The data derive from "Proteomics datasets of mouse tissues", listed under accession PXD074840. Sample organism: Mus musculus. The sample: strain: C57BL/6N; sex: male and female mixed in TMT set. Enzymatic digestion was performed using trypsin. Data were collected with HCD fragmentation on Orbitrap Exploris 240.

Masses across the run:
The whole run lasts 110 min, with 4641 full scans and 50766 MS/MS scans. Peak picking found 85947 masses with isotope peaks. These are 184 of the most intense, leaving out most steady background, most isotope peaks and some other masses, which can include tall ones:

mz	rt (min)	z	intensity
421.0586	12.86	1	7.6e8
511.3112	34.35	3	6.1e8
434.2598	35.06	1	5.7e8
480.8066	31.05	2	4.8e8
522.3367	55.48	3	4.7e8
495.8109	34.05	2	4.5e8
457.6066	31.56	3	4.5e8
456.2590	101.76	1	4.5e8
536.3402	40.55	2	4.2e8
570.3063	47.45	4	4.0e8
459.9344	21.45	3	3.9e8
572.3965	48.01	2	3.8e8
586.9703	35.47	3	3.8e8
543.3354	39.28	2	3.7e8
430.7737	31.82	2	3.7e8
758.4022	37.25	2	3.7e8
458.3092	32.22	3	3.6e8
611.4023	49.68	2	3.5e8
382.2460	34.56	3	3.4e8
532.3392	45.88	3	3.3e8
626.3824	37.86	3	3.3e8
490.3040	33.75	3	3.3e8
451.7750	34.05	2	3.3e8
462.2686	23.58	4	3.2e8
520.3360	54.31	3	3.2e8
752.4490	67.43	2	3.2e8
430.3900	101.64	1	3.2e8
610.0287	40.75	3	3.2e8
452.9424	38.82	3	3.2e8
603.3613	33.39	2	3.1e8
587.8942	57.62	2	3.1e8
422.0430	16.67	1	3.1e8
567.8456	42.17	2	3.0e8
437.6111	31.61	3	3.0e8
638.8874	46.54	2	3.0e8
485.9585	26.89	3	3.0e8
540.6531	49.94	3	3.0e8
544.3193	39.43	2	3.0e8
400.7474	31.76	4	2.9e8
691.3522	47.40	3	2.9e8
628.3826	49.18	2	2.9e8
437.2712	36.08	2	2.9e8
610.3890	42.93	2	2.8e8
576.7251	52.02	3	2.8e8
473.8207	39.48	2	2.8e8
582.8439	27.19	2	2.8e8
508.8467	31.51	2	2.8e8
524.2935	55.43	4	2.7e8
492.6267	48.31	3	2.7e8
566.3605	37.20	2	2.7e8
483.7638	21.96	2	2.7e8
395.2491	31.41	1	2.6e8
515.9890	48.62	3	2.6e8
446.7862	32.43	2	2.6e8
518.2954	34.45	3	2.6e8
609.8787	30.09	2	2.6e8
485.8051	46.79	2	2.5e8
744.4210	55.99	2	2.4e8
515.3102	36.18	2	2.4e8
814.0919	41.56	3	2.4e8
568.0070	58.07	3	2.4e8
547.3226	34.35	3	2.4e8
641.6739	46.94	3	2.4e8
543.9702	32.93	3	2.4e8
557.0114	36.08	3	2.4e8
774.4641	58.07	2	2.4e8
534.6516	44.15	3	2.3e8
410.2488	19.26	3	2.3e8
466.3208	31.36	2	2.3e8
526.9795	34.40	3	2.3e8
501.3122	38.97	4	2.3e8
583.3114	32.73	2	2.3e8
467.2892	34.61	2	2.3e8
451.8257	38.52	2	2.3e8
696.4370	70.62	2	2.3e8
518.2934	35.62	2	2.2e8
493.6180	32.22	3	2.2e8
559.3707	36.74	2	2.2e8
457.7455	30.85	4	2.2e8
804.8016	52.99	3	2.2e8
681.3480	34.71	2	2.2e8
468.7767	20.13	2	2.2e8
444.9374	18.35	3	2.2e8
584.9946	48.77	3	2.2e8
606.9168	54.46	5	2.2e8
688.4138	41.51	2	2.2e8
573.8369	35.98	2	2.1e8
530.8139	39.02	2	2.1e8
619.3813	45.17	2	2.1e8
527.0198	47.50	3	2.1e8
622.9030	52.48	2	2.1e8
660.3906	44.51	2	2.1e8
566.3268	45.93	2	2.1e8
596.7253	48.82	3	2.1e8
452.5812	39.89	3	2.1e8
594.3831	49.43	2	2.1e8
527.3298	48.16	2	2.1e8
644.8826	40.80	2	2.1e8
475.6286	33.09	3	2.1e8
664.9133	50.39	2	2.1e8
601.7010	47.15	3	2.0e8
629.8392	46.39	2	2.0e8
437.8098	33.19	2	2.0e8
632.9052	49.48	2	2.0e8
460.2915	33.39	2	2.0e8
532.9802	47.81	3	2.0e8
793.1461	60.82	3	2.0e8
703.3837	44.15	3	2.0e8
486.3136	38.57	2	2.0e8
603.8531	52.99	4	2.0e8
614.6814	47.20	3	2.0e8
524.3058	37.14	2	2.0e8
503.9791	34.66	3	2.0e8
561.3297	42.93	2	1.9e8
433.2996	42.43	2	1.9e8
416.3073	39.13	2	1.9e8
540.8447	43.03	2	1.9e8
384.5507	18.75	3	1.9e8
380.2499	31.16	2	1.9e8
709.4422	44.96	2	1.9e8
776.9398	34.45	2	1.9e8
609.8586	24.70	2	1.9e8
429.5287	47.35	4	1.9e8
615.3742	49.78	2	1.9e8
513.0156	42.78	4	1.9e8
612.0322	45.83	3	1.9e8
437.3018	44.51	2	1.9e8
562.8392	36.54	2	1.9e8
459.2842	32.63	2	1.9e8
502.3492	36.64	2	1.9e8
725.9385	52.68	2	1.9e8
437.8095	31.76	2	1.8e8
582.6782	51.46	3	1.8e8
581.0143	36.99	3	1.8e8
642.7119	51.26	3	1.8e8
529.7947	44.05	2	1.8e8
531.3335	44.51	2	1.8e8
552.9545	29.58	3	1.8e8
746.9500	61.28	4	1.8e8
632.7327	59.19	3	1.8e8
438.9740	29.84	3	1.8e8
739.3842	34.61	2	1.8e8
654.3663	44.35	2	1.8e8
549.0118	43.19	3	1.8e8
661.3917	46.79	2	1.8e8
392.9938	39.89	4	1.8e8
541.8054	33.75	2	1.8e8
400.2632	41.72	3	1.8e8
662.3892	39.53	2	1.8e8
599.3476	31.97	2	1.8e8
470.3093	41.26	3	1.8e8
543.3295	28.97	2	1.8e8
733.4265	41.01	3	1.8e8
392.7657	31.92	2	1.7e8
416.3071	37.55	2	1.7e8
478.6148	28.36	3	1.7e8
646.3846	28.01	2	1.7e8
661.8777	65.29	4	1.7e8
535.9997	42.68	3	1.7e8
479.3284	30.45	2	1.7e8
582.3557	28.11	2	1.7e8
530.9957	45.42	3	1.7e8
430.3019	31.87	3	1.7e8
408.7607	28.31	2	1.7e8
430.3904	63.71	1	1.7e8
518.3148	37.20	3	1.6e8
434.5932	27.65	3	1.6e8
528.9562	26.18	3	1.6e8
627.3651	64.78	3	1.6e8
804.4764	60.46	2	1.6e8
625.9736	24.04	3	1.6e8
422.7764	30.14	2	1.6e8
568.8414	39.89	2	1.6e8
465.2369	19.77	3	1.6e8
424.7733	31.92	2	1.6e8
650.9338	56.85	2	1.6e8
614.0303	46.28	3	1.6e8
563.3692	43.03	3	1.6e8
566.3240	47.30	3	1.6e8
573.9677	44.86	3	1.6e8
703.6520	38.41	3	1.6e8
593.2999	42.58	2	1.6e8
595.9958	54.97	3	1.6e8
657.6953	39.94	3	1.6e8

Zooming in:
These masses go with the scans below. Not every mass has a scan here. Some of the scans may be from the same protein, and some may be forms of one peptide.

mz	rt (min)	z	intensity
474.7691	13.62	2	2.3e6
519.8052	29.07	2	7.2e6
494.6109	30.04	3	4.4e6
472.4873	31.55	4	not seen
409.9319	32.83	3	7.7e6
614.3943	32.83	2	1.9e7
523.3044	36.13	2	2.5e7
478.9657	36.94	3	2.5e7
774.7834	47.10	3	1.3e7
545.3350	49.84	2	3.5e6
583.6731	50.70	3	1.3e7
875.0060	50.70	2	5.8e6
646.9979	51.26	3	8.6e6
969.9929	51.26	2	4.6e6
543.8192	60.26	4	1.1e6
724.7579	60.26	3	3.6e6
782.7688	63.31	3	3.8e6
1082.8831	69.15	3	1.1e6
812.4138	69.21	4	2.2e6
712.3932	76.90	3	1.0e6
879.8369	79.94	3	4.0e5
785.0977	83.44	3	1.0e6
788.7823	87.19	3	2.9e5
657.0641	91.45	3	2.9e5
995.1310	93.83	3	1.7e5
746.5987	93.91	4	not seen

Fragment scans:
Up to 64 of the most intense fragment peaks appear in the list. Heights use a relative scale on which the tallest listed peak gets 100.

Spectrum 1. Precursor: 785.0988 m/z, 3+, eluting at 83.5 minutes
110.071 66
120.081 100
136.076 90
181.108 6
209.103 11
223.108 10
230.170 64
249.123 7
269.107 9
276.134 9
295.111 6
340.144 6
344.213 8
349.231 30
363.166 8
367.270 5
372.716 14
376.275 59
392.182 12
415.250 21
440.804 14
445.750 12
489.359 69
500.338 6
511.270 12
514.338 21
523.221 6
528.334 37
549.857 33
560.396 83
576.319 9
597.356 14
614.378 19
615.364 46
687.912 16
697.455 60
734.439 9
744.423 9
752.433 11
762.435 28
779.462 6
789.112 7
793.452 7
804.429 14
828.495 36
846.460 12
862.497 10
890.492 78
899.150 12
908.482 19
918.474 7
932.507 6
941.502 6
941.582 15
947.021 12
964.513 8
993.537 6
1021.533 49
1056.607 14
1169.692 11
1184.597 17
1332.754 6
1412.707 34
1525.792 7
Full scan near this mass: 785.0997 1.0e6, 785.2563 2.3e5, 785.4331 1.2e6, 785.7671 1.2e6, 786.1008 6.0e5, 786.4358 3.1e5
Peak identities: {"y1 +K[TMT6plex]": 376.28, "y2 +L": 489.36, "y3 +A": 560.40, "y4 +H": 697.46, "y4 2+": 349.23, "y5 +M": 828.50, "y6 +I": 941.58, "y7 +D": 1056.61, "y8 +L": 1169.69, "y9 +Y": 1332.75, "b1 +[TMT6plex]-N": 344.21, "b2 +A": 415.25, "b3 +I": 528.33, "b4 +S": 615.36, "b5 +F": 762.44, "b6 +Q": 890.49, "b7 +M": 1021.53, "b8 +Y": 1184.60, "b10 +LD": 1412.71, "b11 +I": 1525.79, "b4-H2O": 597.36, "b5-H2O": 744.42, "a3": 500.34, "a5": 734.44, "a6": 862.50, "a7": 993.54, "int. HA-CO": 181.11, "int. HA": 209.10, "int. MH": 269.11, "int. FQ": 276.13, "int. MY": 295.11, "int. MHA": 340.14, "int. SFQ": 363.17, "int. YLD": 392.18, "int. MYLD": 523.22, "immonium H": 110.07, "immonium F": 120.08, "immonium Y": 136.08, "whole tag": 230.17}
First choice: [TMT6plex]-NAISFQMYLDIMHALK[TMT6plex] 0.99
Source protein: Enoyl-CoA delta isomerase 3, peroxisomal (Eci3, Q78JN3)

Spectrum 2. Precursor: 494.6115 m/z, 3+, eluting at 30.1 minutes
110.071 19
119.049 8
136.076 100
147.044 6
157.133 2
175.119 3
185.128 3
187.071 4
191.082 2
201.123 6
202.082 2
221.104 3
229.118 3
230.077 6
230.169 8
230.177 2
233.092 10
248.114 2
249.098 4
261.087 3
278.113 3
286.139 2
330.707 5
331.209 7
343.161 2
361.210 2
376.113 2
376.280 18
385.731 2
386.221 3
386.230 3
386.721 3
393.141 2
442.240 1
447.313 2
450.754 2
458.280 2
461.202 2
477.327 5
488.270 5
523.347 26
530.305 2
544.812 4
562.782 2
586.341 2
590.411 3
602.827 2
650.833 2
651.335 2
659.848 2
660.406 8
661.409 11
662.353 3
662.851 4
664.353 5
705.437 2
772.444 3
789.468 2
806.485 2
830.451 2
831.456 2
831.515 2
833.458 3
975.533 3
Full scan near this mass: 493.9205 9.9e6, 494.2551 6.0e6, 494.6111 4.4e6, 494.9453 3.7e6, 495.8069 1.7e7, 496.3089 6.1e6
Peak identities: -
First choice: none found

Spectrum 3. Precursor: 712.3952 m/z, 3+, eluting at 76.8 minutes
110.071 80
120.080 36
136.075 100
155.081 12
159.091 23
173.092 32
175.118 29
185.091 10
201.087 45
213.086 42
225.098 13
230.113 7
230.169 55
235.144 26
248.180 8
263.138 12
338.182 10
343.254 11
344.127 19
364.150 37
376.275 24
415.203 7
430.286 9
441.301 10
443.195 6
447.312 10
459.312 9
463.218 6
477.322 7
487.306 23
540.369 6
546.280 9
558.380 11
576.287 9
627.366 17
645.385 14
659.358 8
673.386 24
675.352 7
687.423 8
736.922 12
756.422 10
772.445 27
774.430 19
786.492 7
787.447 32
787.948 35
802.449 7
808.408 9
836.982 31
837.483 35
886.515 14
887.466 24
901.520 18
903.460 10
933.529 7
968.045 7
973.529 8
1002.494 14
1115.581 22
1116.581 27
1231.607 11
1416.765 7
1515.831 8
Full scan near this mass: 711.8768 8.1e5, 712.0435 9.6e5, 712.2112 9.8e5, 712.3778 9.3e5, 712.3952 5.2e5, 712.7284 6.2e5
Peak identities: {"y1 +R": 175.12, "y4 +NWA": 546.28, "y5 +I": 659.36, "y6 +L": 772.45, "y7 +D": 887.47, "y8 +D": 1002.49, "y9 +L": 1115.58, "y10 2+ +K[TMT6plex]": 736.92, "y11 2+ +T": 787.45, "y12 2+ +V": 836.98, "y13 2+ +V": 886.52, "y14 2+ +Y": 968.05, "b2 +AE": 201.09, "b3 +Y": 364.15, "b4 +V": 463.22, "y3-NH3": 415.20, "a2": 173.09, "int. VTK[TMT6plex]-H2O": 540.37, "int. VTK[TMT6plex]": 558.38, "int. TK[TMT6plex]LD": 687.42, "immonium Y": 136.08, "immonium W": 159.09, "whole tag": 230.17, "y11 2+ M+1": 787.95, "y12 2+ M+1": 837.48, "y9 M+1": 1116.58}
First choice: AEYVVTK[TMT6plex]LDDLINWAR 0.99
Source protein: NADH dehydrogenase [ubiquinone] iron-sulfur protein 7, mitochondrial (Ndufs7, Q9DC70)

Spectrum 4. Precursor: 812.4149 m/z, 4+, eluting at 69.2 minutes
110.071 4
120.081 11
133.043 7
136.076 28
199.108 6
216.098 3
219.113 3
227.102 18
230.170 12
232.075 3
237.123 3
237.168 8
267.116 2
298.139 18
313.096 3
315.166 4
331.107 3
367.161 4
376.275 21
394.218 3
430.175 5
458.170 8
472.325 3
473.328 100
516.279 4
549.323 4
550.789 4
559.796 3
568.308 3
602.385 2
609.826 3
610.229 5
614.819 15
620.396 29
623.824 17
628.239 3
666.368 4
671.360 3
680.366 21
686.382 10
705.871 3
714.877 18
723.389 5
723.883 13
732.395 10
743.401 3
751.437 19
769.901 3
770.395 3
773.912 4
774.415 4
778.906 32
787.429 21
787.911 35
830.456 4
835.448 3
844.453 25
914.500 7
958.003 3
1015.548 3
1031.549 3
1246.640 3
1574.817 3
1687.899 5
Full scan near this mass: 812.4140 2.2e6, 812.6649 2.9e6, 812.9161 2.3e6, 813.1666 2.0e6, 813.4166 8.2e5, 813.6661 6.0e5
Peak identities: {"y1 +K[TMT6plex]": 376.28, "y2 +P": 473.33, "y2 2+": 237.17, "y3 +F": 620.40, "y4 +M": 751.44, "y5 +Y": 914.50, "y6 +T": 1015.55, "b3 +[TMT6plex]-ATF": 549.32, "b4 +H": 686.38, "b5 +T": 787.43, "b5 2+": 394.22, "b7 +PF": 1031.55, "b7 2+": 516.28, "b8 2+ +S": 559.80, "b9 +Q": 1246.64, "b9 2+": 623.82, "b10 2+ +L": 680.37, "b11 2+ +S": 723.88, "b12 +Q": 1574.82, "b12 2+": 787.91, "b13 +I": 1687.90, "b13 2+": 844.45, "y3-H2O": 602.39, "b8-H2O 2+": 550.79, "b9-H2O 2+": 614.82, "b10-H2O 2+": 671.36, "b11-H2O 2+": 714.88, "b12-H2O 2+": 778.91, "b13-H2O 2+": 835.45, "int. TP": 199.11, "int. SQ": 216.10, "int. PE": 227.10, "int. AC[Carbamidomethyl]": 232.08, "int. PEA": 298.14, "int. PEAC[Carbamidomethyl]": 458.17, "immonium H": 110.07, "immonium F": 120.08, "immonium C(cam)": 133.04, "immonium Y": 136.08, "whole tag": 230.17}
First choice: [TMT6plex]-ATFHTPFSQLSQIPEAC[Carbamidomethyl]STYMFPK[TMT6plex] 0.99
Source protein: Enoyl-CoA delta isomerase 3, peroxisomal (Eci3, Q78JN3)

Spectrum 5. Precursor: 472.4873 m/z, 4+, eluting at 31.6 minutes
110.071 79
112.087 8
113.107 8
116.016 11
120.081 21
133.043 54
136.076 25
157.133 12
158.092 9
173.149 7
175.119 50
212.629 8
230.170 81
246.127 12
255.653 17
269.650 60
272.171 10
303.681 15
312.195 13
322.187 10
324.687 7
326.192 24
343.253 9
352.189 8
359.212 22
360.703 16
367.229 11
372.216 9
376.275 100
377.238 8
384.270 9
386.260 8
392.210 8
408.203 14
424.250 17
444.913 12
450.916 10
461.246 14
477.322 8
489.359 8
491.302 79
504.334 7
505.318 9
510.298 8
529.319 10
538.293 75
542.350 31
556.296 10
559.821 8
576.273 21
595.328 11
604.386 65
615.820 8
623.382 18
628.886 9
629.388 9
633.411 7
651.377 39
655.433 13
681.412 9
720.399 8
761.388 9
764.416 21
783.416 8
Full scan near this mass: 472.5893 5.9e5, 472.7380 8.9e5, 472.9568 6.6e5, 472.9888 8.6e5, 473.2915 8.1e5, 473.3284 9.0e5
Peak identities: {"y1 +R": 175.12, "y2 +P": 272.17, "y4 +FH": 556.30, "b2 +[TMT6plex]-GH": 424.25, "b2 2+": 212.63, "b5 2+ +YNN": 408.20, "y1-NH3": 158.09, "immonium H": 110.07, "immonium R-NH3": 112.09, "immonium F": 120.08, "immonium C(cam)": 133.04, "immonium Y": 136.08, "whole tag": 230.17}
First choice: [TMT6plex]-GHYNNVSC[Carbamidomethyl]AVFHPR 0.85; else other 0.15
Source protein: Coatomer subunit alpha (Copa, Q8CIE6)

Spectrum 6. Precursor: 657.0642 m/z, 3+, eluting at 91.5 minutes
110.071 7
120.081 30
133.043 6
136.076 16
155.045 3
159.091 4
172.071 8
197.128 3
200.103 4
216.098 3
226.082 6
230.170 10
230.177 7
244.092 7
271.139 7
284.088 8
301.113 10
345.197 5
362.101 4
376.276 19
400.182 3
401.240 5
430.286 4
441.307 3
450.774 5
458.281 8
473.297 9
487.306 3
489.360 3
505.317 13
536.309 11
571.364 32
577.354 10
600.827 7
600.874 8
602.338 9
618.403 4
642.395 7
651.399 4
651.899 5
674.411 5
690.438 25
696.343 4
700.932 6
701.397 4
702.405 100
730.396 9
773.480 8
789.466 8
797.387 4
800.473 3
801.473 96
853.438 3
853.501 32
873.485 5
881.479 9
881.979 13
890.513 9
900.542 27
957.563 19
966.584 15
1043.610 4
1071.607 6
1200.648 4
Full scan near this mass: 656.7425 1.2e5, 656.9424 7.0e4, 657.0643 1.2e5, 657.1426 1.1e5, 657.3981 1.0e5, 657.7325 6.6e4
Peak identities: {"y1 +K[TMT6plex]": 376.28, "y2 +E": 505.32, "y3 +L": 618.40, "y5 +GN": 789.47, "y6 +T": 890.51, "b2 +[TMT6plex]-LS": 430.29, "b3 +F": 577.35, "b4 +L": 690.44, "b5 +Y": 853.50, "b6 +L": 966.58, "y2-H2O": 487.31, "y6-NH3": 873.49, "immonium F": 120.08, "immonium Y": 136.08, "whole tag": 230.17}
First choice: [TMT6plex]-LSFLYLITGNLEK[TMT6plex] 0.99
Source protein: Coatomer subunit alpha (Copa, Q8CIE6)

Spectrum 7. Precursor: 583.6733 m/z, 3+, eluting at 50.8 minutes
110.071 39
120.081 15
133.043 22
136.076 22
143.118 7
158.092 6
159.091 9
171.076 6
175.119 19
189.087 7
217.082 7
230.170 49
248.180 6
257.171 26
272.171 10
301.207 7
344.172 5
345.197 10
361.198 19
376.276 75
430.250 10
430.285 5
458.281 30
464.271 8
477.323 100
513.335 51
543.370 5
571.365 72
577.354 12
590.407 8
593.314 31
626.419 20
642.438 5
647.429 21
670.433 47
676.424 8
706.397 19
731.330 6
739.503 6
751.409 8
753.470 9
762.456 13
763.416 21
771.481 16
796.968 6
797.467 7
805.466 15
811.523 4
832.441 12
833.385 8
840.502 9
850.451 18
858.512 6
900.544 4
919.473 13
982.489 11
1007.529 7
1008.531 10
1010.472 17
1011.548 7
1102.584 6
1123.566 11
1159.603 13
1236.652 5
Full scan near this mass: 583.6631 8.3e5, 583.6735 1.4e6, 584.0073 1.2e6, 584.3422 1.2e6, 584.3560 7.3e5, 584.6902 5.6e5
Peak identities: {"y1 +K[TMT6plex]": 376.28, "y2 +T": 477.32, "y3 +I": 590.41, "y4 +G": 647.43, "y5 +D": 762.46, "b1 +[TMT6plex]-D": 345.20, "b2 +I": 458.28, "b3 +L": 571.37, "b4 +V": 670.43, "b5 +T": 771.48, "b6 +S": 858.51, "b8 +ED": 1102.58, "b9 +G": 1159.60, "b5-H2O": 753.47, "b6-H2O": 840.50, "a2": 430.29, "a3": 543.37, "a4": 642.44, "int. TS-H2O": 171.08, "int. TS": 189.09, "int. SE": 217.08, "whole tag": 230.17}
First choice: [TMT6plex]-DILVTSEDGITK[TMT6plex] 0.99
Source protein: Enoyl-CoA delta isomerase 3, peroxisomal (Eci3, Q78JN3) (or a close relative)

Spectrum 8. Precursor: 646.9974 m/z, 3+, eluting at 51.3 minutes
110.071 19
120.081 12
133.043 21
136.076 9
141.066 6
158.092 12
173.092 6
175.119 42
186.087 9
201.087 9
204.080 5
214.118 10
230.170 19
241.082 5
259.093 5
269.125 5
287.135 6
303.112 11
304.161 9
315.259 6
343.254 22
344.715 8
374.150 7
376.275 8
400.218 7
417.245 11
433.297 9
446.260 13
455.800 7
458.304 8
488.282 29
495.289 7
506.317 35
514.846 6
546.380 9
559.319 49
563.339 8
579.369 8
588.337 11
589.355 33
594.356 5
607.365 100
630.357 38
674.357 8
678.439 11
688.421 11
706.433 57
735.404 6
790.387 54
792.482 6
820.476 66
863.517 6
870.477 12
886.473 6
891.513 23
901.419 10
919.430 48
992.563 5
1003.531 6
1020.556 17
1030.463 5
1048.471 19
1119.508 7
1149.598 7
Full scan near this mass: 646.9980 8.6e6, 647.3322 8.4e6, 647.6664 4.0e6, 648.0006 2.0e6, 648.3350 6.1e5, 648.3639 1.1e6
Peak identities: {"y1 +R": 175.12, "y2 +E": 304.16, "y3 +L": 417.25, "y4 +A": 488.28, "y5 +A": 559.32, "y6 +A": 630.36, "y7 +C[Carbamidomethyl]": 790.39, "y8 +E": 919.43, "y9 +E": 1048.47, "y10 +A": 1119.51, "b1 +[TMT6plex]-L": 343.25, "b2 +Y": 506.32, "b3 +T": 607.37, "b4 +V": 706.43, "b5 +N": 820.48, "b6 +A": 891.51, "b7 +E": 1020.56, "b8 +E": 1149.60, "y1-NH3": 158.09, "y2-NH3": 287.14, "y3-NH3": 400.22, "y8-H2O": 901.42, "y9-H2O": 1030.46, "b3-H2O": 589.36, "b4-H2O": 688.42, "b7-NH3": 1003.53, "a1": 315.26, "a3": 579.37, "a4": 678.44, "a5": 792.48, "a6": 863.52, "a7": 992.56, "int. AE-CO": 173.09, "int. NA": 186.09, "int. AE": 201.09, "int. VN": 214.12, "int. EE-H2O": 241.08, "int. EE": 259.09, "int. C[Carbamidomethyl]AA": 303.11, "int. C[Carbamidomethyl]AAA": 374.15, "immonium C(cam)": 133.04, "immonium Y": 136.08, "whole tag": 230.17}
First choice: [TMT6plex]-LYTVNAEEC[Carbamidomethyl]AAALER 0.99
Source protein: Enoyl-CoA delta isomerase 3, peroxisomal (Eci3, Q78JN3)

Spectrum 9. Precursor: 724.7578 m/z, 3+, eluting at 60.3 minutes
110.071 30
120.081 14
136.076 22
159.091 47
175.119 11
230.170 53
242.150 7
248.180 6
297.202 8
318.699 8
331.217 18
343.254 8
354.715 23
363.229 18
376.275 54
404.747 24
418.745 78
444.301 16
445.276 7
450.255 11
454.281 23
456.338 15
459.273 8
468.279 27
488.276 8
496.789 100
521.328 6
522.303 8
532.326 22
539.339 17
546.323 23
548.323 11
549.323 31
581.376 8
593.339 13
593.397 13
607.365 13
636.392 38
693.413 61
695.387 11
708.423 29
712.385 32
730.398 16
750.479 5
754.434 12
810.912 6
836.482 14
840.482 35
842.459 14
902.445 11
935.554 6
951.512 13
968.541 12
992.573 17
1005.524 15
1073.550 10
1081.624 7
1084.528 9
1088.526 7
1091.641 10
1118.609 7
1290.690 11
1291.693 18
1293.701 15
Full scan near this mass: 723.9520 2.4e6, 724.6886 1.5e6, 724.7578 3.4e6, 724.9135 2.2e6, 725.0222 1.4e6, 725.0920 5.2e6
Peak identities: {"y1 +K[TMT6plex]": 376.28, "y2 +Y": 539.34, "y3 +P": 636.39, "y3 2+": 318.70, "y4 +G": 693.41, "y5 +F": 840.48, "y6 +Q": 968.54, "y7 +I": 1081.62, "b1 +[TMT6plex]-L": 343.25, "b2 +L": 456.34, "b3 +H": 593.40, "b3 2+": 297.20, "b4 +D": 708.42, "b4 2+": 354.72, "b5 +Q": 836.48, "b5 2+": 418.75, "b6 +V": 935.55, "b6 2+": 468.28, "b7 +G": 992.57, "b7 2+": 496.79, "b8 +V": 1091.64, "b8 2+": 546.32, "y2-H2O": 521.33, "y6-NH3": 951.51, "b6-H2O 2+": 459.27, "b7-NH3 2+": 488.28, "int. IQ": 242.15, "immonium H": 110.07, "immonium F": 120.08, "immonium Y": 136.08, "whole tag": 230.17}
First choice: [TMT6plex]-LLHDQVGVIQFGPYK[TMT6plex] 0.99
Source protein: Coatomer subunit alpha (Copa, Q8CIE6)
Likely interfering peptide: [TMT6plex]-GYVYWADWGDHAYIAR (3+), giving y1 175.12, b2 450.26, y4 522.30, b3 549.32, y5 593.34, b4 712.39, y6 730.40, y8 902.45, b7 1084.53, y9 1088.53

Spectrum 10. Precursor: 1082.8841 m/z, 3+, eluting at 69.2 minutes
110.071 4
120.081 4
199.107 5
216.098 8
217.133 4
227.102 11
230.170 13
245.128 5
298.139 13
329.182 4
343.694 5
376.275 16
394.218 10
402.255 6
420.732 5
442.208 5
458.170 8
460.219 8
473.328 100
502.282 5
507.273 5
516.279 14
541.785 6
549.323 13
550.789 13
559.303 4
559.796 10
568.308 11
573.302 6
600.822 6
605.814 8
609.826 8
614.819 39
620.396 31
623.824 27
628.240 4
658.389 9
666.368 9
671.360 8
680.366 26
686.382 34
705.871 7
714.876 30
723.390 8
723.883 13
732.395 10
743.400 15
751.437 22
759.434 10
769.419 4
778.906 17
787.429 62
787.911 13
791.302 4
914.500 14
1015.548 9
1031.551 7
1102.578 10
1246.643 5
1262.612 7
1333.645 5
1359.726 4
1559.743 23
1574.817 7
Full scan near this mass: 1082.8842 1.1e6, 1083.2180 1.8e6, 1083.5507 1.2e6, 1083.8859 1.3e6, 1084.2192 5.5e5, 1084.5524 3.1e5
The same neutral mass as scan 4, at another charge and at about the same time. The peaks in common include that scan's b12, b12 2+, y1, y2, y3, y4, y5 and y6.
Peak identities: {"y1 +K[TMT6plex]": 376.28, "y2 +P": 473.33, "y3 +F": 620.40, "y4 +M": 751.44, "y5 +Y": 914.50, "y6 +T": 1015.55, "y7 +S": 1102.58, "y8 +C[Carbamidomethyl]": 1262.61, "y9 +A": 1333.65, "y11 +PE": 1559.74, "b2 +[TMT6plex]-AT": 402.26, "b3 +F": 549.32, "b4 +H": 686.38, "b4 2+": 343.69, "b5 +T": 787.43, "b5 2+": 394.22, "b7 +PF": 1031.55, "b7 2+": 516.28, "b8 2+ +S": 559.80, "b9 +Q": 1246.64, "b9 2+": 623.82, "b10 +L": 1359.73, "b10 2+": 680.37, "b11 2+ +S": 723.88, "b12 +Q": 1574.82, "b12 2+": 787.91, "b5-H2O": 769.42, "b7-H2O 2+": 507.27, "b8-H2O 2+": 550.79, "b9-H2O 2+": 614.82, "b10-H2O 2+": 671.36, "b11-H2O 2+": 714.88, "b12-H2O 2+": 778.91, "a4": 658.39, "a5": 759.43, "int. TP": 199.11, "int. SQ": 216.10, "int. PF-CO": 217.13, "int. PE": 227.10, "int. PF": 245.13, "int. PEA": 298.14, "int. SQL": 329.18, "int. PEAC[Carbamidomethyl]": 458.17, "int. PFSQ": 460.22, "int. PFSQL": 573.30, "immonium H": 110.07, "immonium F": 120.08, "whole tag": 230.17}
First choice: [TMT6plex]-ATFHTPFSQLSQIPEAC[Carbamidomethyl]STYMFPK[TMT6plex] 0.99
Source protein: Enoyl-CoA delta isomerase 3, peroxisomal (Eci3, Q78JN3)

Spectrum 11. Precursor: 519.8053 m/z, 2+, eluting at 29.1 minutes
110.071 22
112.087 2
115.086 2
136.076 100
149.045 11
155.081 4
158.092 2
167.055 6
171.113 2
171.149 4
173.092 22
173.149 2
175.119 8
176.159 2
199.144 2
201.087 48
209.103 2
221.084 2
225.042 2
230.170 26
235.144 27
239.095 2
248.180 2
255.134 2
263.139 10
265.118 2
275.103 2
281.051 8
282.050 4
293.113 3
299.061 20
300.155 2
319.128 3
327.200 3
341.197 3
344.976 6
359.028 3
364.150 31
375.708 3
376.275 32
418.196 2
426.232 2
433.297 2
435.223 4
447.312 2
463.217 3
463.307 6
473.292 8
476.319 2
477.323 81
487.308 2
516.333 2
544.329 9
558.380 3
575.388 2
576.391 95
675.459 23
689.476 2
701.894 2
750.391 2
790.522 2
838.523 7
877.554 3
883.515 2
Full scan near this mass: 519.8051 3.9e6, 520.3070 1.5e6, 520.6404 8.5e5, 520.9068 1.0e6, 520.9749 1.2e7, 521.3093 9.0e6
Against scan 3, the neutral mass is about 1096.57 Da lighter. The peaks in common include that scan's b2, b3 and b4.
Peak identities: {"y1 +K[TMT6plex]": 376.28, "y2 +T": 477.32, "y3 +V": 576.39, "y4 +V": 675.46, "y5 +Y": 838.52, "b2 +AE": 201.09, "b3 +Y": 364.15, "b4 +V": 463.22, "y3-H2O": 558.38, "a2": 173.09, "a4": 435.22, "int. VV-CO": 171.15, "int. VV": 199.14, "int. YV-CO": 235.14, "int. YV": 263.14, "int. EY-CO": 265.12, "int. EY-H2O": 275.10, "int. EY": 293.11, "immonium Y": 136.08, "whole tag": 230.17}
First choice: AEYVVTK[TMT6plex] 0.95
Source protein: NADH dehydrogenase [ubiquinone] iron-sulfur protein 7, mitochondrial (Ndufs7, Q9DC70)

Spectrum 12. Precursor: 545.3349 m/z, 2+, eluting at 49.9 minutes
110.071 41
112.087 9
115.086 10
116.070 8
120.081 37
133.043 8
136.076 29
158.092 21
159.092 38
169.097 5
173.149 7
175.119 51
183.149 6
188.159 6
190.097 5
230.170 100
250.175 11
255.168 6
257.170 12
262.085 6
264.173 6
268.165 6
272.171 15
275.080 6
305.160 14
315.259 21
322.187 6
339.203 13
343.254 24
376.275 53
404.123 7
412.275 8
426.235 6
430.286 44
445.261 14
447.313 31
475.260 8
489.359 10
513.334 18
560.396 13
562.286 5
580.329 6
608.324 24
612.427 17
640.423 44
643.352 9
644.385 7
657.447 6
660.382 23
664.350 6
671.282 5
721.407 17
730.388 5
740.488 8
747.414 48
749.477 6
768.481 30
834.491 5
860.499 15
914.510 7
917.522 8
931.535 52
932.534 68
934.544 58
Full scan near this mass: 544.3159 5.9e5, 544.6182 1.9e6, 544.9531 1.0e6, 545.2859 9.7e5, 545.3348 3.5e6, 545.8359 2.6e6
Peak identities: {"y1 +R": 175.12, "y2 +F": 322.19, "y5 +PLQ": 660.38, "y6 +S": 747.41, "b1 +[TMT6plex]-I": 343.25, "b2 +S": 430.29, "b4 +PL": 640.42, "b5 +Q": 768.48, "y1-NH3": 158.09, "y2-NH3": 305.16, "y5-NH3": 643.35, "y6-NH3": 730.39, "b2-H2O": 412.28, "a1": 315.26, "a4": 612.43, "a5": 740.49, "int. PLQ": 339.20, "int. SPLQ": 426.24, "immonium R-NH3": 112.09, "immonium F": 120.08, "whole tag": 230.17}
First choice: [TMT6plex]-ISPLQFR 0.95
Source protein: Coatomer subunit alpha (Copa, Q8CIE6) (or a close relative)

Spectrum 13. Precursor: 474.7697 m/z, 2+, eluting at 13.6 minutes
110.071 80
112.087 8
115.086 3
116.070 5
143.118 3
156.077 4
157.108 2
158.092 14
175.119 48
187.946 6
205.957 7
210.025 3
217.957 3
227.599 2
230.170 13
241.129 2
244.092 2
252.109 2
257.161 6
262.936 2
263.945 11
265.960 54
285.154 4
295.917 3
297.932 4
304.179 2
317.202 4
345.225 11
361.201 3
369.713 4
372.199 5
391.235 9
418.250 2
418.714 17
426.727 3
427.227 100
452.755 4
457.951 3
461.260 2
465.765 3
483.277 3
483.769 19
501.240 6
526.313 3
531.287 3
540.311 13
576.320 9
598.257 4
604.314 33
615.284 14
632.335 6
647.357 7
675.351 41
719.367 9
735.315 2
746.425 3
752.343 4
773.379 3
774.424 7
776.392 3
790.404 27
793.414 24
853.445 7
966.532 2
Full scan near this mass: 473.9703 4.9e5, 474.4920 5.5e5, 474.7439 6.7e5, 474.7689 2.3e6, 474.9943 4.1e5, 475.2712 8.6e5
Peak identities: {"y1 +R": 175.12, "y3 +AV": 345.23, "y5 +GE": 531.29, "y6 +T": 632.34, "b1 +[TMT6plex]-S": 317.20, "b2 +T": 418.25, "b4 +GE": 604.31, "b5 +A": 675.35, "b6 +V": 774.42, "y1-H2O": 157.11, "y1-NH3": 158.09, "y2-NH3": 257.16, "a4": 576.32, "a5": 647.36, "a6": 746.43, "precursor-H2O 2+": 465.77, "immonium R-NH3": 112.09, "whole tag": 230.17}
First choice: [TMT6plex]-STGEAVR 0.98
Source protein: T-complex protein 1 subunit alpha (Tcp1, P11983)

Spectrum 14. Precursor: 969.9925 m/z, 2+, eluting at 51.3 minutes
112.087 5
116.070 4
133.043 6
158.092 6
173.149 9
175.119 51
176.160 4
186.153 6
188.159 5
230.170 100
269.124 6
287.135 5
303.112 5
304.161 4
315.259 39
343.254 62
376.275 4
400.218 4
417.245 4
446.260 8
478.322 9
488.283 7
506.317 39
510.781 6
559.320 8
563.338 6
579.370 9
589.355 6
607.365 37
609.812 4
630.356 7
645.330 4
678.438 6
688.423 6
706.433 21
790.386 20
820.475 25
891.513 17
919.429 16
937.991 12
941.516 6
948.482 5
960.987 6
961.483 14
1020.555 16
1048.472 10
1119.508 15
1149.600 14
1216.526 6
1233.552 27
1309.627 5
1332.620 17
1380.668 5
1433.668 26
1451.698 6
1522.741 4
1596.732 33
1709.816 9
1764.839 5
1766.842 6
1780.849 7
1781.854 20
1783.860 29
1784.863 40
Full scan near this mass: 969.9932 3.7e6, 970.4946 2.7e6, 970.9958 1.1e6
Same neutral mass as scan 8, at another charge and at about the same time. Shared peaks include that scan's y3, y4, y5, y6, y7, y8, y9 and y10.
Peak identities: {"y1 +R": 175.12, "y2 +E": 304.16, "y3 +L": 417.25, "y4 +A": 488.28, "y5 +A": 559.32, "y6 +A": 630.36, "y7 +C[Carbamidomethyl]": 790.39, "y8 +E": 919.43, "y9 +E": 1048.47, "y10 +A": 1119.51, "y11 +N": 1233.55, "y12 +V": 1332.62, "y13 +T": 1433.67, "y14 +Y": 1596.73, "b1 +[TMT6plex]-L": 343.25, "b2 +Y": 506.32, "b3 +T": 607.37, "b4 +V": 706.43, "b5 +N": 820.48, "b6 +A": 891.51, "b7 +E": 1020.56, "b8 +E": 1149.60, "b9 +C[Carbamidomethyl]": 1309.63, "b10 +A": 1380.67, "b11 +A": 1451.70, "b12 +A": 1522.74, "y1-NH3": 158.09, "y2-NH3": 287.14, "y3-NH3": 400.22, "y11-NH3": 1216.53, "b3-H2O": 589.36, "b4-H2O": 688.42, "a1": 315.26, "a2": 478.32, "a3": 579.37, "a4": 678.44, "precursor-H2O 2+": 960.99, "precursor-NH3 2+": 961.48, "int. C[Carbamidomethyl]AA": 303.11, "immonium R-NH3": 112.09, "immonium C(cam)": 133.04, "whole tag": 230.17}
First choice: [TMT6plex]-LYTVNAEEC[Carbamidomethyl]AAALER 0.99
Source protein: Enoyl-CoA delta isomerase 3, peroxisomal (Eci3, Q78JN3)

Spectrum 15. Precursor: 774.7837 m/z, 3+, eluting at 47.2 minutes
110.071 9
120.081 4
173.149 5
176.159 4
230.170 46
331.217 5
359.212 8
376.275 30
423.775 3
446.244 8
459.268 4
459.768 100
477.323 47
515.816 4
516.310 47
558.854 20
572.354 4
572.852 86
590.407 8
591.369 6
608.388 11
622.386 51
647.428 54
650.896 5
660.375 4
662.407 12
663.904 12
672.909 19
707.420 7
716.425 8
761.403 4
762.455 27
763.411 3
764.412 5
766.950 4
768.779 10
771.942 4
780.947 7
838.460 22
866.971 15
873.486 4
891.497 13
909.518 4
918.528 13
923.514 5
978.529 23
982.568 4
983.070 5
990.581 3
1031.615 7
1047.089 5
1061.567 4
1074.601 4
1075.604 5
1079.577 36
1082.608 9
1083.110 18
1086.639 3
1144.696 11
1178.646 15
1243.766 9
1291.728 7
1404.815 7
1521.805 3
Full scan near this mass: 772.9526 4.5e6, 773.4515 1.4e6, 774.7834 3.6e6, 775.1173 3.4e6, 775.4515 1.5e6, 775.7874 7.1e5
Compared with scan 7, the neutral mass is about 573.33 Da heavier. The peaks in common include that scan's y1, y2, y3, y4 and y5. Shifted by that mass: scan 7's b1 to 918.53 (b4 here), b2 to 1031.62 (b5 here), b3 to 1144.70 (b6 here), b4 to 1243.77 (b7 here).
Peak identities: {"y1 +K[TMT6plex]": 376.28, "y2 +T": 477.32, "y3 +I": 590.41, "y4 +G": 647.43, "y5 +D": 762.46, "y6 +E": 891.50, "y7 +S": 978.53, "y8 +T": 1079.58, "y9 +V": 1178.65, "y10 +L": 1291.73, "y11 +I": 1404.82, "y14 2+ +SK[TMT6plex]D": 982.57, "b1 +[TMT6plex]-E": 359.21, "b2 +S": 446.24, "b4 +K[TMT6plex]D": 918.53, "b4 2+": 459.77, "b5 +I": 1031.62, "b5 2+": 516.31, "b6 +L": 1144.70, "b6 2+": 572.85, "b7 +V": 1243.77, "b7 2+": 622.39, "b8 2+ +T": 672.91, "b9 2+ +S": 716.43, "b10 2+ +E": 780.95, "b11 2+ +D": 838.46, "b12 2+ +G": 866.97, "b13 2+ +I": 923.51, "y6-H2O": 873.49, "y8-H2O": 1061.57, "b8-H2O 2+": 663.90, "b9-H2O 2+": 707.42, "b10-H2O 2+": 771.94, "a1": 331.22, "precursor-H2O 3+": 768.78, "whole tag": 230.17, "y14 2+ M+1": 983.07}
First choice: [TMT6plex]-ESK[TMT6plex]DILVTSEDGITK[TMT6plex] 0.99
Source protein: Enoyl-CoA delta isomerase 3, peroxisomal (Eci3, Q78JN3) (or a close relative)

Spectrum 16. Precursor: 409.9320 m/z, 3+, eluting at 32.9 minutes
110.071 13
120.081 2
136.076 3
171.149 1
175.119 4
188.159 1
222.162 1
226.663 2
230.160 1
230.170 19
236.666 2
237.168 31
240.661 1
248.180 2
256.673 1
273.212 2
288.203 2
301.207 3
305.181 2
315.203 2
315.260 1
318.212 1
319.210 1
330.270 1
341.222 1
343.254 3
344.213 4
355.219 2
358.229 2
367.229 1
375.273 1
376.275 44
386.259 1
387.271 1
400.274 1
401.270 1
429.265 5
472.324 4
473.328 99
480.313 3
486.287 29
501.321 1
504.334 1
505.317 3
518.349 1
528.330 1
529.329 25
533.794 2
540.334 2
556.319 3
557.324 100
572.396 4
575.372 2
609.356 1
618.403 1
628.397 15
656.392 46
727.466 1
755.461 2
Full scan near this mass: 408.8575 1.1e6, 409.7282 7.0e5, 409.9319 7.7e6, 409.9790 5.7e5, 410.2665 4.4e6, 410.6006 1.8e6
Peak identities: {"y1 +K[TMT6plex]": 376.28, "y2 +P": 473.33, "y2 2+": 237.17, "y3 +V": 572.40, "b1 +[TMT6plex]-A": 301.21, "b2 +G": 358.23, "b3 +A": 429.27, "b4 +G": 486.29, "b5 +A": 557.32, "b6 +V": 656.39, "b7 +V": 755.46, "a1": 273.21, "a3": 401.27, "a5": 529.33, "a6": 628.40, "a7": 727.47, "whole tag": 230.17}
First choice: [TMT6plex]-AGAGAVVPK[TMT6plex] 0.99
Source protein: NADH dehydrogenase [ubiquinone] iron-sulfur protein 7, mitochondrial (Ndufs7, Q9DC70)

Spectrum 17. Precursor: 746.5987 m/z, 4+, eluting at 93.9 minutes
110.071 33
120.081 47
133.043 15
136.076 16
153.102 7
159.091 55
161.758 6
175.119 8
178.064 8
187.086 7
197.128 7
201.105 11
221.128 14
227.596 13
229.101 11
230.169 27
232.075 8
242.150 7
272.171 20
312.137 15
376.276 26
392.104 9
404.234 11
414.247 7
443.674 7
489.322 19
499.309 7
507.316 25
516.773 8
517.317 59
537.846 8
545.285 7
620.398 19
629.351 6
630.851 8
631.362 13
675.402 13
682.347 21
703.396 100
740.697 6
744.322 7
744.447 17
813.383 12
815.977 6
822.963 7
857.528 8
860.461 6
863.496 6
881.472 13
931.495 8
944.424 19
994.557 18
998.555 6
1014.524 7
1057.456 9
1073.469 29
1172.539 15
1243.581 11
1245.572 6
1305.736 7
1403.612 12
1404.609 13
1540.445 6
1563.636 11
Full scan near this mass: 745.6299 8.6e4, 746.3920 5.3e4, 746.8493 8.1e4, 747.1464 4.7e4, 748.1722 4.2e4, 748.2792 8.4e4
Peak identities: {"y1 +R": 175.12, "y2 +P": 272.17, "y4 +AA": 414.25, "y5 +M": 545.29, "y6 +H": 682.35, "y7 +M": 813.38, "y8 +M": 944.42, "y9 +E": 1073.47, "y10 +V": 1172.54, "y11 +A": 1243.58, "y12 +C[Carbamidomethyl]": 1403.61, "y13 +C[Carbamidomethyl]": 1563.64, "b2 +[TMT6plex]-SS": 404.23, "b3 +L": 517.32, "b4 +W": 703.40, "b6 +PM": 931.50, "b3-H2O": 499.31, "b7-H2O": 1014.52, "a3": 489.32, "a4": 675.40, "int. PM-CO": 201.11, "int. PM": 229.10, "int. AC[Carbamidomethyl]": 232.08, "int. GLA": 242.15, "int. AC[Carbamidomethyl]C[Carbamidomethyl]": 392.10, "immonium H": 110.07, "immonium F": 120.08, "immonium C(cam)": 133.04, "immonium W": 159.09, "whole tag": 230.17, "y12 M+1": 1404.61}
First choice: [TMT6plex]-SSLWPMTFGLAC[Carbamidomethyl]C[Carbamidomethyl]AVEMMHMAAPR 0.99
Source protein: NADH dehydrogenase [ubiquinone] iron-sulfur protein 7, mitochondrial (Ndufs7, Q9DC70)

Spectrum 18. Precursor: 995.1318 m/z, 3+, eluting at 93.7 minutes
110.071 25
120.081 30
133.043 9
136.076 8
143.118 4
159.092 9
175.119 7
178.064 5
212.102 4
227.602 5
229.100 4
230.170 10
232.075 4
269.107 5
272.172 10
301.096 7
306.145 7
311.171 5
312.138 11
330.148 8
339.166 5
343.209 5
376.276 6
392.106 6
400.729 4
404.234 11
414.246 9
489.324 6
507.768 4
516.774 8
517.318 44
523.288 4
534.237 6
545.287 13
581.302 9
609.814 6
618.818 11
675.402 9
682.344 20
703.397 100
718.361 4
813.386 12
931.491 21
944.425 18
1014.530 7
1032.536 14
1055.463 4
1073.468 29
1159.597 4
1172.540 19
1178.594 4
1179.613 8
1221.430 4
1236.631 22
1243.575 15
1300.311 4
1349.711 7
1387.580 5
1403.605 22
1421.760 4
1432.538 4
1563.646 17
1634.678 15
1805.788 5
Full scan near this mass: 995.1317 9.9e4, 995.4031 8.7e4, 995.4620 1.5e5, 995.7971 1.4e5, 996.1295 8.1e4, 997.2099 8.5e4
The same neutral mass as scan 17, at another charge and at about the same time. Recurring here: that scan's y6, y7, y8, y9, y10, y11, y12 and y13.
Peak identities: {"y1 +R": 175.12, "y2 +P": 272.17, "y3 +A": 343.21, "y4 +A": 414.25, "y5 +M": 545.29, "y6 +H": 682.34, "y7 +M": 813.39, "y8 +M": 944.43, "y9 +E": 1073.47, "y10 +V": 1172.54, "y11 +A": 1243.58, "y12 +C[Carbamidomethyl]": 1403.61, "y13 +C[Carbamidomethyl]": 1563.65, "y14 +A": 1634.68, "b2 +[TMT6plex]-SS": 404.23, "b3 +L": 517.32, "b4 +W": 703.40, "b6 +PM": 931.49, "b7 +T": 1032.54, "b8 +F": 1179.61, "b9 +G": 1236.63, "b10 +L": 1349.71, "y9-H2O": 1055.46, "b7-H2O": 1014.53, "a3": 489.32, "a4": 675.40, "int. PM": 229.10, "int. AC[Carbamidomethyl]": 232.08, "int. MH": 269.11, "int. TFG": 306.15, "int. PMT-H2O": 312.14, "int. PMT": 330.15, "int. AC[Carbamidomethyl]C[Carbamidomethyl]": 392.11, "int. PMTFG": 534.24, "immonium H": 110.07, "immonium F": 120.08, "immonium C(cam)": 133.04, "immonium W": 159.09, "whole tag": 230.17}
First choice: [TMT6plex]-SSLWPMTFGLAC[Carbamidomethyl]C[Carbamidomethyl]AVEMMHMAAPR 0.99
Source protein: NADH dehydrogenase [ubiquinone] iron-sulfur protein 7, mitochondrial (Ndufs7, Q9DC70)

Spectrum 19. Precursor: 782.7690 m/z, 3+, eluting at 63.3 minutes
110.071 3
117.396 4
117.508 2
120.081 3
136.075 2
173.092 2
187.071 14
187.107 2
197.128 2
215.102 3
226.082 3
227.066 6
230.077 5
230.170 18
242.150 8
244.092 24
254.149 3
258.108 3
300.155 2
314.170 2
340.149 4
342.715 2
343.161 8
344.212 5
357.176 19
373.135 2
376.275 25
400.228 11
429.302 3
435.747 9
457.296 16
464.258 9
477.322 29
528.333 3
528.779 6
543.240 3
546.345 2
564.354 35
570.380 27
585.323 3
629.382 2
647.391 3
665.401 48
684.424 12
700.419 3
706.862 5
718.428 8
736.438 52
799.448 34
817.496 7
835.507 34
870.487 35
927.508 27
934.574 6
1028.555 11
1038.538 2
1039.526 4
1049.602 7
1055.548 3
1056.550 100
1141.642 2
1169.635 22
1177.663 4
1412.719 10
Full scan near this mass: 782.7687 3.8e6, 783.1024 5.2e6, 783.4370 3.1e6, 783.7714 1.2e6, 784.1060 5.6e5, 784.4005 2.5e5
Peak identities: {"y1 +K[TMT6plex]": 376.28, "y2 +T": 477.32, "y3 +S": 564.35, "y4 +T": 665.40, "y5 +A": 736.44, "y6 +V": 835.51, "y7 +V": 934.57, "y8 +D": 1049.60, "y9 +Q": 1177.66, "b1 +[TMT6plex]-N": 344.21, "b2 +L": 457.30, "b3 +I": 570.38, "b4 +N": 684.42, "b5 +D": 799.45, "b6 +A": 870.49, "b7 +G": 927.51, "b8 +E": 1056.55, "b9 +I": 1169.64, "b11 +QD": 1412.72, "y3-H2O": 546.35, "y4-H2O": 647.39, "y5-H2O": 718.43, "y6-H2O": 817.50, "b8-H2O": 1038.54, "b8-NH3": 1039.53, "a2": 429.30, "a8": 1028.56, "a9": 1141.64, "int. AT": 173.09, "int. DA": 187.07, "int. DV-CO": 187.11, "int. DV": 215.10, "int. ND": 230.08, "int. IQ": 242.15, "int. QD": 244.09, "int. AGE": 258.11, "int. GEI": 300.16, "int. DVV": 314.17, "int. IND": 343.16, "int. IQD": 357.18, "int. DAGE": 373.14, "whole tag": 230.17}
First choice: [TMT6plex]-NLINDAGEIQDVVATSTK[TMT6plex] 0.99
Source protein: Enoyl-CoA delta isomerase 3, peroxisomal (Eci3, Q78JN3)

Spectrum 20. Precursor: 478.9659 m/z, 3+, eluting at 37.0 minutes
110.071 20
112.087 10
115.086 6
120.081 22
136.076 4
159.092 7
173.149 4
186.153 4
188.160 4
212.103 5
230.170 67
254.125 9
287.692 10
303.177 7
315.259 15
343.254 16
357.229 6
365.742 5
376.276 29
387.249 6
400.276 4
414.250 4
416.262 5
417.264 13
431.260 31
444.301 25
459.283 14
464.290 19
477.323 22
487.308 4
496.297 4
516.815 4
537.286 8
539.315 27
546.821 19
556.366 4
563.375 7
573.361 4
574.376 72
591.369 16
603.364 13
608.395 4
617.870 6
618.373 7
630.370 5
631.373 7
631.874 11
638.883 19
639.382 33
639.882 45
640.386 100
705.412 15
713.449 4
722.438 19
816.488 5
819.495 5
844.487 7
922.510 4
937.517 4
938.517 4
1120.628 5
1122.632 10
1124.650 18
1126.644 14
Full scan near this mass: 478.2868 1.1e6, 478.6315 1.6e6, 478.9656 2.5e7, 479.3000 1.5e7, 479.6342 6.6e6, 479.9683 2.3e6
Peak identities: {"y1 +K[TMT6plex]": 376.28, "y2 +T": 477.32, "y3 +P": 574.38, "y3 2+": 287.69, "y4 2+ +R": 365.74, "y6 2+ +FN": 496.30, "y7 2+ +T": 546.82, "b1 +[TMT6plex]-I": 343.25, "b2 +T": 444.30, "b3 +F": 591.37, "b4 +N": 705.41, "b5 2+ +R": 431.26, "y3-H2O": 556.37, "y4-NH3": 713.45, "y4-NH3 2+": 357.23, "y5-NH3 2+": 414.25, "b3-H2O": 573.36, "b5-NH3": 844.49, "a1": 315.26, "a3": 563.38, "immonium R-NH3": 112.09, "immonium F": 120.08, "whole tag": 230.17}
First choice: [TMT6plex]-ITFNRPTK[TMT6plex] 0.99
Source protein: Enoyl-CoA delta isomerase 3, peroxisomal (Eci3, Q78JN3) (or a close relative)

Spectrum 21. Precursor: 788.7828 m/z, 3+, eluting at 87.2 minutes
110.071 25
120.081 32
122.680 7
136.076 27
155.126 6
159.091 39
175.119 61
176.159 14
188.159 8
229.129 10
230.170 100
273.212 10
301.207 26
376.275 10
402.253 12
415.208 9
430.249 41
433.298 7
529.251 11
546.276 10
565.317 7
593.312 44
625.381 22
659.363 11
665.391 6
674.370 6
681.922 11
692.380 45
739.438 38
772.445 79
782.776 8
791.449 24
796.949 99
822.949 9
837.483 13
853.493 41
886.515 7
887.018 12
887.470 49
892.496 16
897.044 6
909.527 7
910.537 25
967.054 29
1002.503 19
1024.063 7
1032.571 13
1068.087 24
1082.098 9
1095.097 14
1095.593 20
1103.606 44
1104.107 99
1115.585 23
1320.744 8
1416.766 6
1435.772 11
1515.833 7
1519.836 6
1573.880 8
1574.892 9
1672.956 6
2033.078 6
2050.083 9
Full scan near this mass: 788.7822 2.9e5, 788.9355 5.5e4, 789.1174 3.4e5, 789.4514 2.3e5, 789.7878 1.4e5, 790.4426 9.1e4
Relative to scan 3, the neutral mass is about 229.16 Da heavier. Recurring here: scan 3's y1, y4, y5, y6, y7, y8, y9 and y13 2+. Shifted by that mass: that scan's b2 to 430.25, b3 to 593.31, b4 to 692.38.
Peak identities: {"y1 +R": 175.12, "y4 +NWA": 546.28, "y5 +I": 659.36, "y6 +L": 772.45, "y7 +D": 887.47, "y8 +D": 1002.50, "y9 +L": 1115.59, "y11 +TK[TMT6plex]": 1573.88, "y12 +V": 1672.96, "y13 2+ +V": 886.52, "y15 2+ +EY": 1032.57, "b1 +[TMT6plex]-A": 301.21, "b2 +E": 430.25, "b3 +Y": 593.31, "b4 +V": 692.38, "b5 +V": 791.45, "b6 +T": 892.50, "b7 2+ +K[TMT6plex]": 625.38, "b8 2+ +L": 681.92, "b9 2+ +D": 739.44, "b10 2+ +D": 796.95, "b11 2+ +L": 853.49, "b13 2+ +IN": 967.05, "y2-NH3": 229.13, "y3-NH3": 415.21, "y4-NH3": 529.25, "y15-NH3 2+": 1024.06, "b4-H2O": 674.37, "b10-H2O": 1574.89, "a1": 273.21, "a2": 402.25, "a3": 565.32, "precursor-H2O 3+": 782.78, "immonium Y": 136.08, "immonium W": 159.09, "whole tag": 230.17, "y13 2+ M+1": 887.02}
First choice: [TMT6plex]-AEYVVTK[TMT6plex]LDDLINWAR 0.99
Source protein: NADH dehydrogenase [ubiquinone] iron-sulfur protein 7, mitochondrial (Ndufs7, Q9DC70)

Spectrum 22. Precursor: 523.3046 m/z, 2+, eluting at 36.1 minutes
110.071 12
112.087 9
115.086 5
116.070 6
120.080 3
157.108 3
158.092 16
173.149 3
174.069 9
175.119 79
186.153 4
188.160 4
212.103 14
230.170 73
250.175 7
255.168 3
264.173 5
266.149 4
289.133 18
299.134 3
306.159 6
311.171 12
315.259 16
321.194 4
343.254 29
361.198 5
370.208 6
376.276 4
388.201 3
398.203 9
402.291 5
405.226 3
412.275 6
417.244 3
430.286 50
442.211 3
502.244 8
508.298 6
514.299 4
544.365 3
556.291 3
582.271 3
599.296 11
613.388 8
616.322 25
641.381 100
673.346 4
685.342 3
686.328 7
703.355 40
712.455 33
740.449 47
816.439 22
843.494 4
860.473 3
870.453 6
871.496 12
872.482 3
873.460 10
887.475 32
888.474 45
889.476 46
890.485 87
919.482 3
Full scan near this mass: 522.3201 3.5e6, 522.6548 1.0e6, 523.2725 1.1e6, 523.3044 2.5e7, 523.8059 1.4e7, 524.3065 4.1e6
Peak identities: {"y1 +R": 175.12, "y2 +M": 306.16, "y3 +V": 405.23, "y5 +PN": 616.32, "y6 +S": 703.36, "b1 +[TMT6plex]-L": 343.25, "b2 +S": 430.29, "b4 +PN": 641.38, "b5 +V": 740.45, "b6 +M": 871.50, "y1-H2O": 157.11, "y1-NH3": 158.09, "y2-NH3": 289.13, "y3-NH3": 388.20, "y4-NH3": 502.24, "y5-NH3": 599.30, "y6-H2O": 685.34, "y6-NH3": 686.33, "b2-H2O": 412.28, "a1": 315.26, "a2": 402.29, "a4": 613.39, "a5": 712.46, "a6": 843.49, "precursor-H2O 2+": 514.30, "int. PN": 212.10, "int. SPN": 299.13, "int. PNV": 311.17, "int. SPNV": 398.20, "int. PNVM": 442.21, "immonium R-NH3": 112.09, "whole tag": 230.17}
First choice: [TMT6plex]-LSPNVMR 0.99
Source protein: Enoyl-CoA delta isomerase 3, peroxisomal (Eci3, Q78JN3)

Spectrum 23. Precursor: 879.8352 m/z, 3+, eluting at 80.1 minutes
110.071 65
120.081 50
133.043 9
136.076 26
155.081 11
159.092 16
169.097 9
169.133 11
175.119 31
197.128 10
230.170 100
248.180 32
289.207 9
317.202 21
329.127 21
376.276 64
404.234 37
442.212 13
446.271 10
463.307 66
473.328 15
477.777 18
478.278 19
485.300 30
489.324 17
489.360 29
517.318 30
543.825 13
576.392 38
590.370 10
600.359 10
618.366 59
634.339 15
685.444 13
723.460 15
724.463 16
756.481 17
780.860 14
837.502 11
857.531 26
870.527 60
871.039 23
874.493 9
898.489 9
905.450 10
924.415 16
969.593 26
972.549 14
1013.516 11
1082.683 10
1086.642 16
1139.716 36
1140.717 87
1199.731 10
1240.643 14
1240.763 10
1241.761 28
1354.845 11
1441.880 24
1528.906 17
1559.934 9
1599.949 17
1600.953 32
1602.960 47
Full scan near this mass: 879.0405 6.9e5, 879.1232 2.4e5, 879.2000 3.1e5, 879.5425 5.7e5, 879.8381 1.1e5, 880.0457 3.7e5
Peak identities: {"y1 +K[TMT6plex]": 376.28, "y2 +L": 489.36, "y5 +DMY": 898.49, "y6 +D": 1013.52, "y9 +GGI": 1240.64, "b5": 685.44, "b6 +A": 756.48, "b7 +N": 870.53, "b8 +V": 969.59, "b9 +I": 1082.68, "immonium Y": 136.08, "whole tag": 230.17}
First choice: [TMT6plex]-ILATGANVILTTGGIDDMYLK[TMT6plex] 0.99
Source protein: T-complex protein 1 subunit alpha (Tcp1, P11983)

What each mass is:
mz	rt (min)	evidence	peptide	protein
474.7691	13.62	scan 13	[TMT6plex]-STGEAVR	Tcp1
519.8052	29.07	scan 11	AEYVVTK[TMT6plex]	Ndufs7
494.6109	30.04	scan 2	not assigned	-
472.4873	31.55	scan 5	[TMT6plex]-GHYNNVSC[Carbamidomethyl]AVFHPR	Copa
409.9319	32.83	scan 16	[TMT6plex]-AGAGAVVPK[TMT6plex]	Ndufs7
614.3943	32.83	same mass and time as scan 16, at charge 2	[TMT6plex]-AGAGAVVPK[TMT6plex]	Ndufs7
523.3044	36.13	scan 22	[TMT6plex]-LSPNVMR	Eci3
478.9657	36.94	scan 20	[TMT6plex]-ITFNRPTK[TMT6plex]	Eci3 (or a close relative)
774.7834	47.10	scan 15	[TMT6plex]-ESK[TMT6plex]DILVTSEDGITK[TMT6plex]	Eci3 (or a close relative)
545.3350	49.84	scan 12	[TMT6plex]-ISPLQFR	Copa (or a close relative)
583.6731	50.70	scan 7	[TMT6plex]-DILVTSEDGITK[TMT6plex]	Eci3 (or a close relative)
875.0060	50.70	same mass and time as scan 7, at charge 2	[TMT6plex]-DILVTSEDGITK[TMT6plex]	Eci3 (or a close relative)
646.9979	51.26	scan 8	[TMT6plex]-LYTVNAEEC[Carbamidomethyl]AAALER	Eci3
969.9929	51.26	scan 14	[TMT6plex]-LYTVNAEEC[Carbamidomethyl]AAALER	Eci3
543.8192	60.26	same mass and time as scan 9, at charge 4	[TMT6plex]-LLHDQVGVIQFGPYK[TMT6plex]	Copa
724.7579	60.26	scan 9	[TMT6plex]-LLHDQVGVIQFGPYK[TMT6plex]	Copa
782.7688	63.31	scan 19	[TMT6plex]-NLINDAGEIQDVVATSTK[TMT6plex]	Eci3
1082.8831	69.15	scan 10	[TMT6plex]-ATFHTPFSQLSQIPEAC[Carbamidomethyl]STYMFPK[TMT6plex]	Eci3
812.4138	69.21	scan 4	[TMT6plex]-ATFHTPFSQLSQIPEAC[Carbamidomethyl]STYMFPK[TMT6plex]	Eci3
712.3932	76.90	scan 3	AEYVVTK[TMT6plex]LDDLINWAR	Ndufs7
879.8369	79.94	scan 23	[TMT6plex]-ILATGANVILTTGGIDDMYLK[TMT6plex]	Tcp1
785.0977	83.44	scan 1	[TMT6plex]-NAISFQMYLDIMHALK[TMT6plex]	Eci3
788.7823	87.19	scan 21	[TMT6plex]-AEYVVTK[TMT6plex]LDDLINWAR	Ndufs7
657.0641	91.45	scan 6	[TMT6plex]-LSFLYLITGNLEK[TMT6plex]	Copa
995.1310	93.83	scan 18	[TMT6plex]-SSLWPMTFGLAC[Carbamidomethyl]C[Carbamidomethyl]AVEMMHMAAPR	Ndufs7
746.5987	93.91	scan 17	[TMT6plex]-SSLWPMTFGLAC[Carbamidomethyl]C[Carbamidomethyl]AVEMMHMAAPR	Ndufs7

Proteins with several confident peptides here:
- Scans 1, 4, 7, 8, 10, 14, 15, 19, 20 and 22: 8 peptides of Enoyl-CoA delta isomerase 3, peroxisomal (Eci3, Q78JN3). These scans cover residues 60-82, 84-99, 126-143, 187-210, 261-267 and 281-295 of its 317 residues. 3 of the peptides could also come from a close relative.
- Scans 3, 11, 16, 17, 18 and 21: 4 peptides of NADH dehydrogenase [ubiquinone] iron-sulfur protein 7, mitochondrial (Ndufs7, Q9DC70). These scans cover residues 54-62, 71-86 and 88-111 of its 224 residues.
- Scans 5, 6, 9 and 12: 4 peptides of Coatomer subunit alpha (Copa, Q8CIE6). These scans cover residues 247-260, 703-715, 942-956 and 1218-1224 of its 1224 residues. 1 of the peptides could also come from a close relative.
- Scans 13 and 23: 2 peptides of T-complex protein 1 subunit alpha (Tcp1, P11983). These scans cover residues 12-18 and 278-298 of its 556 residues.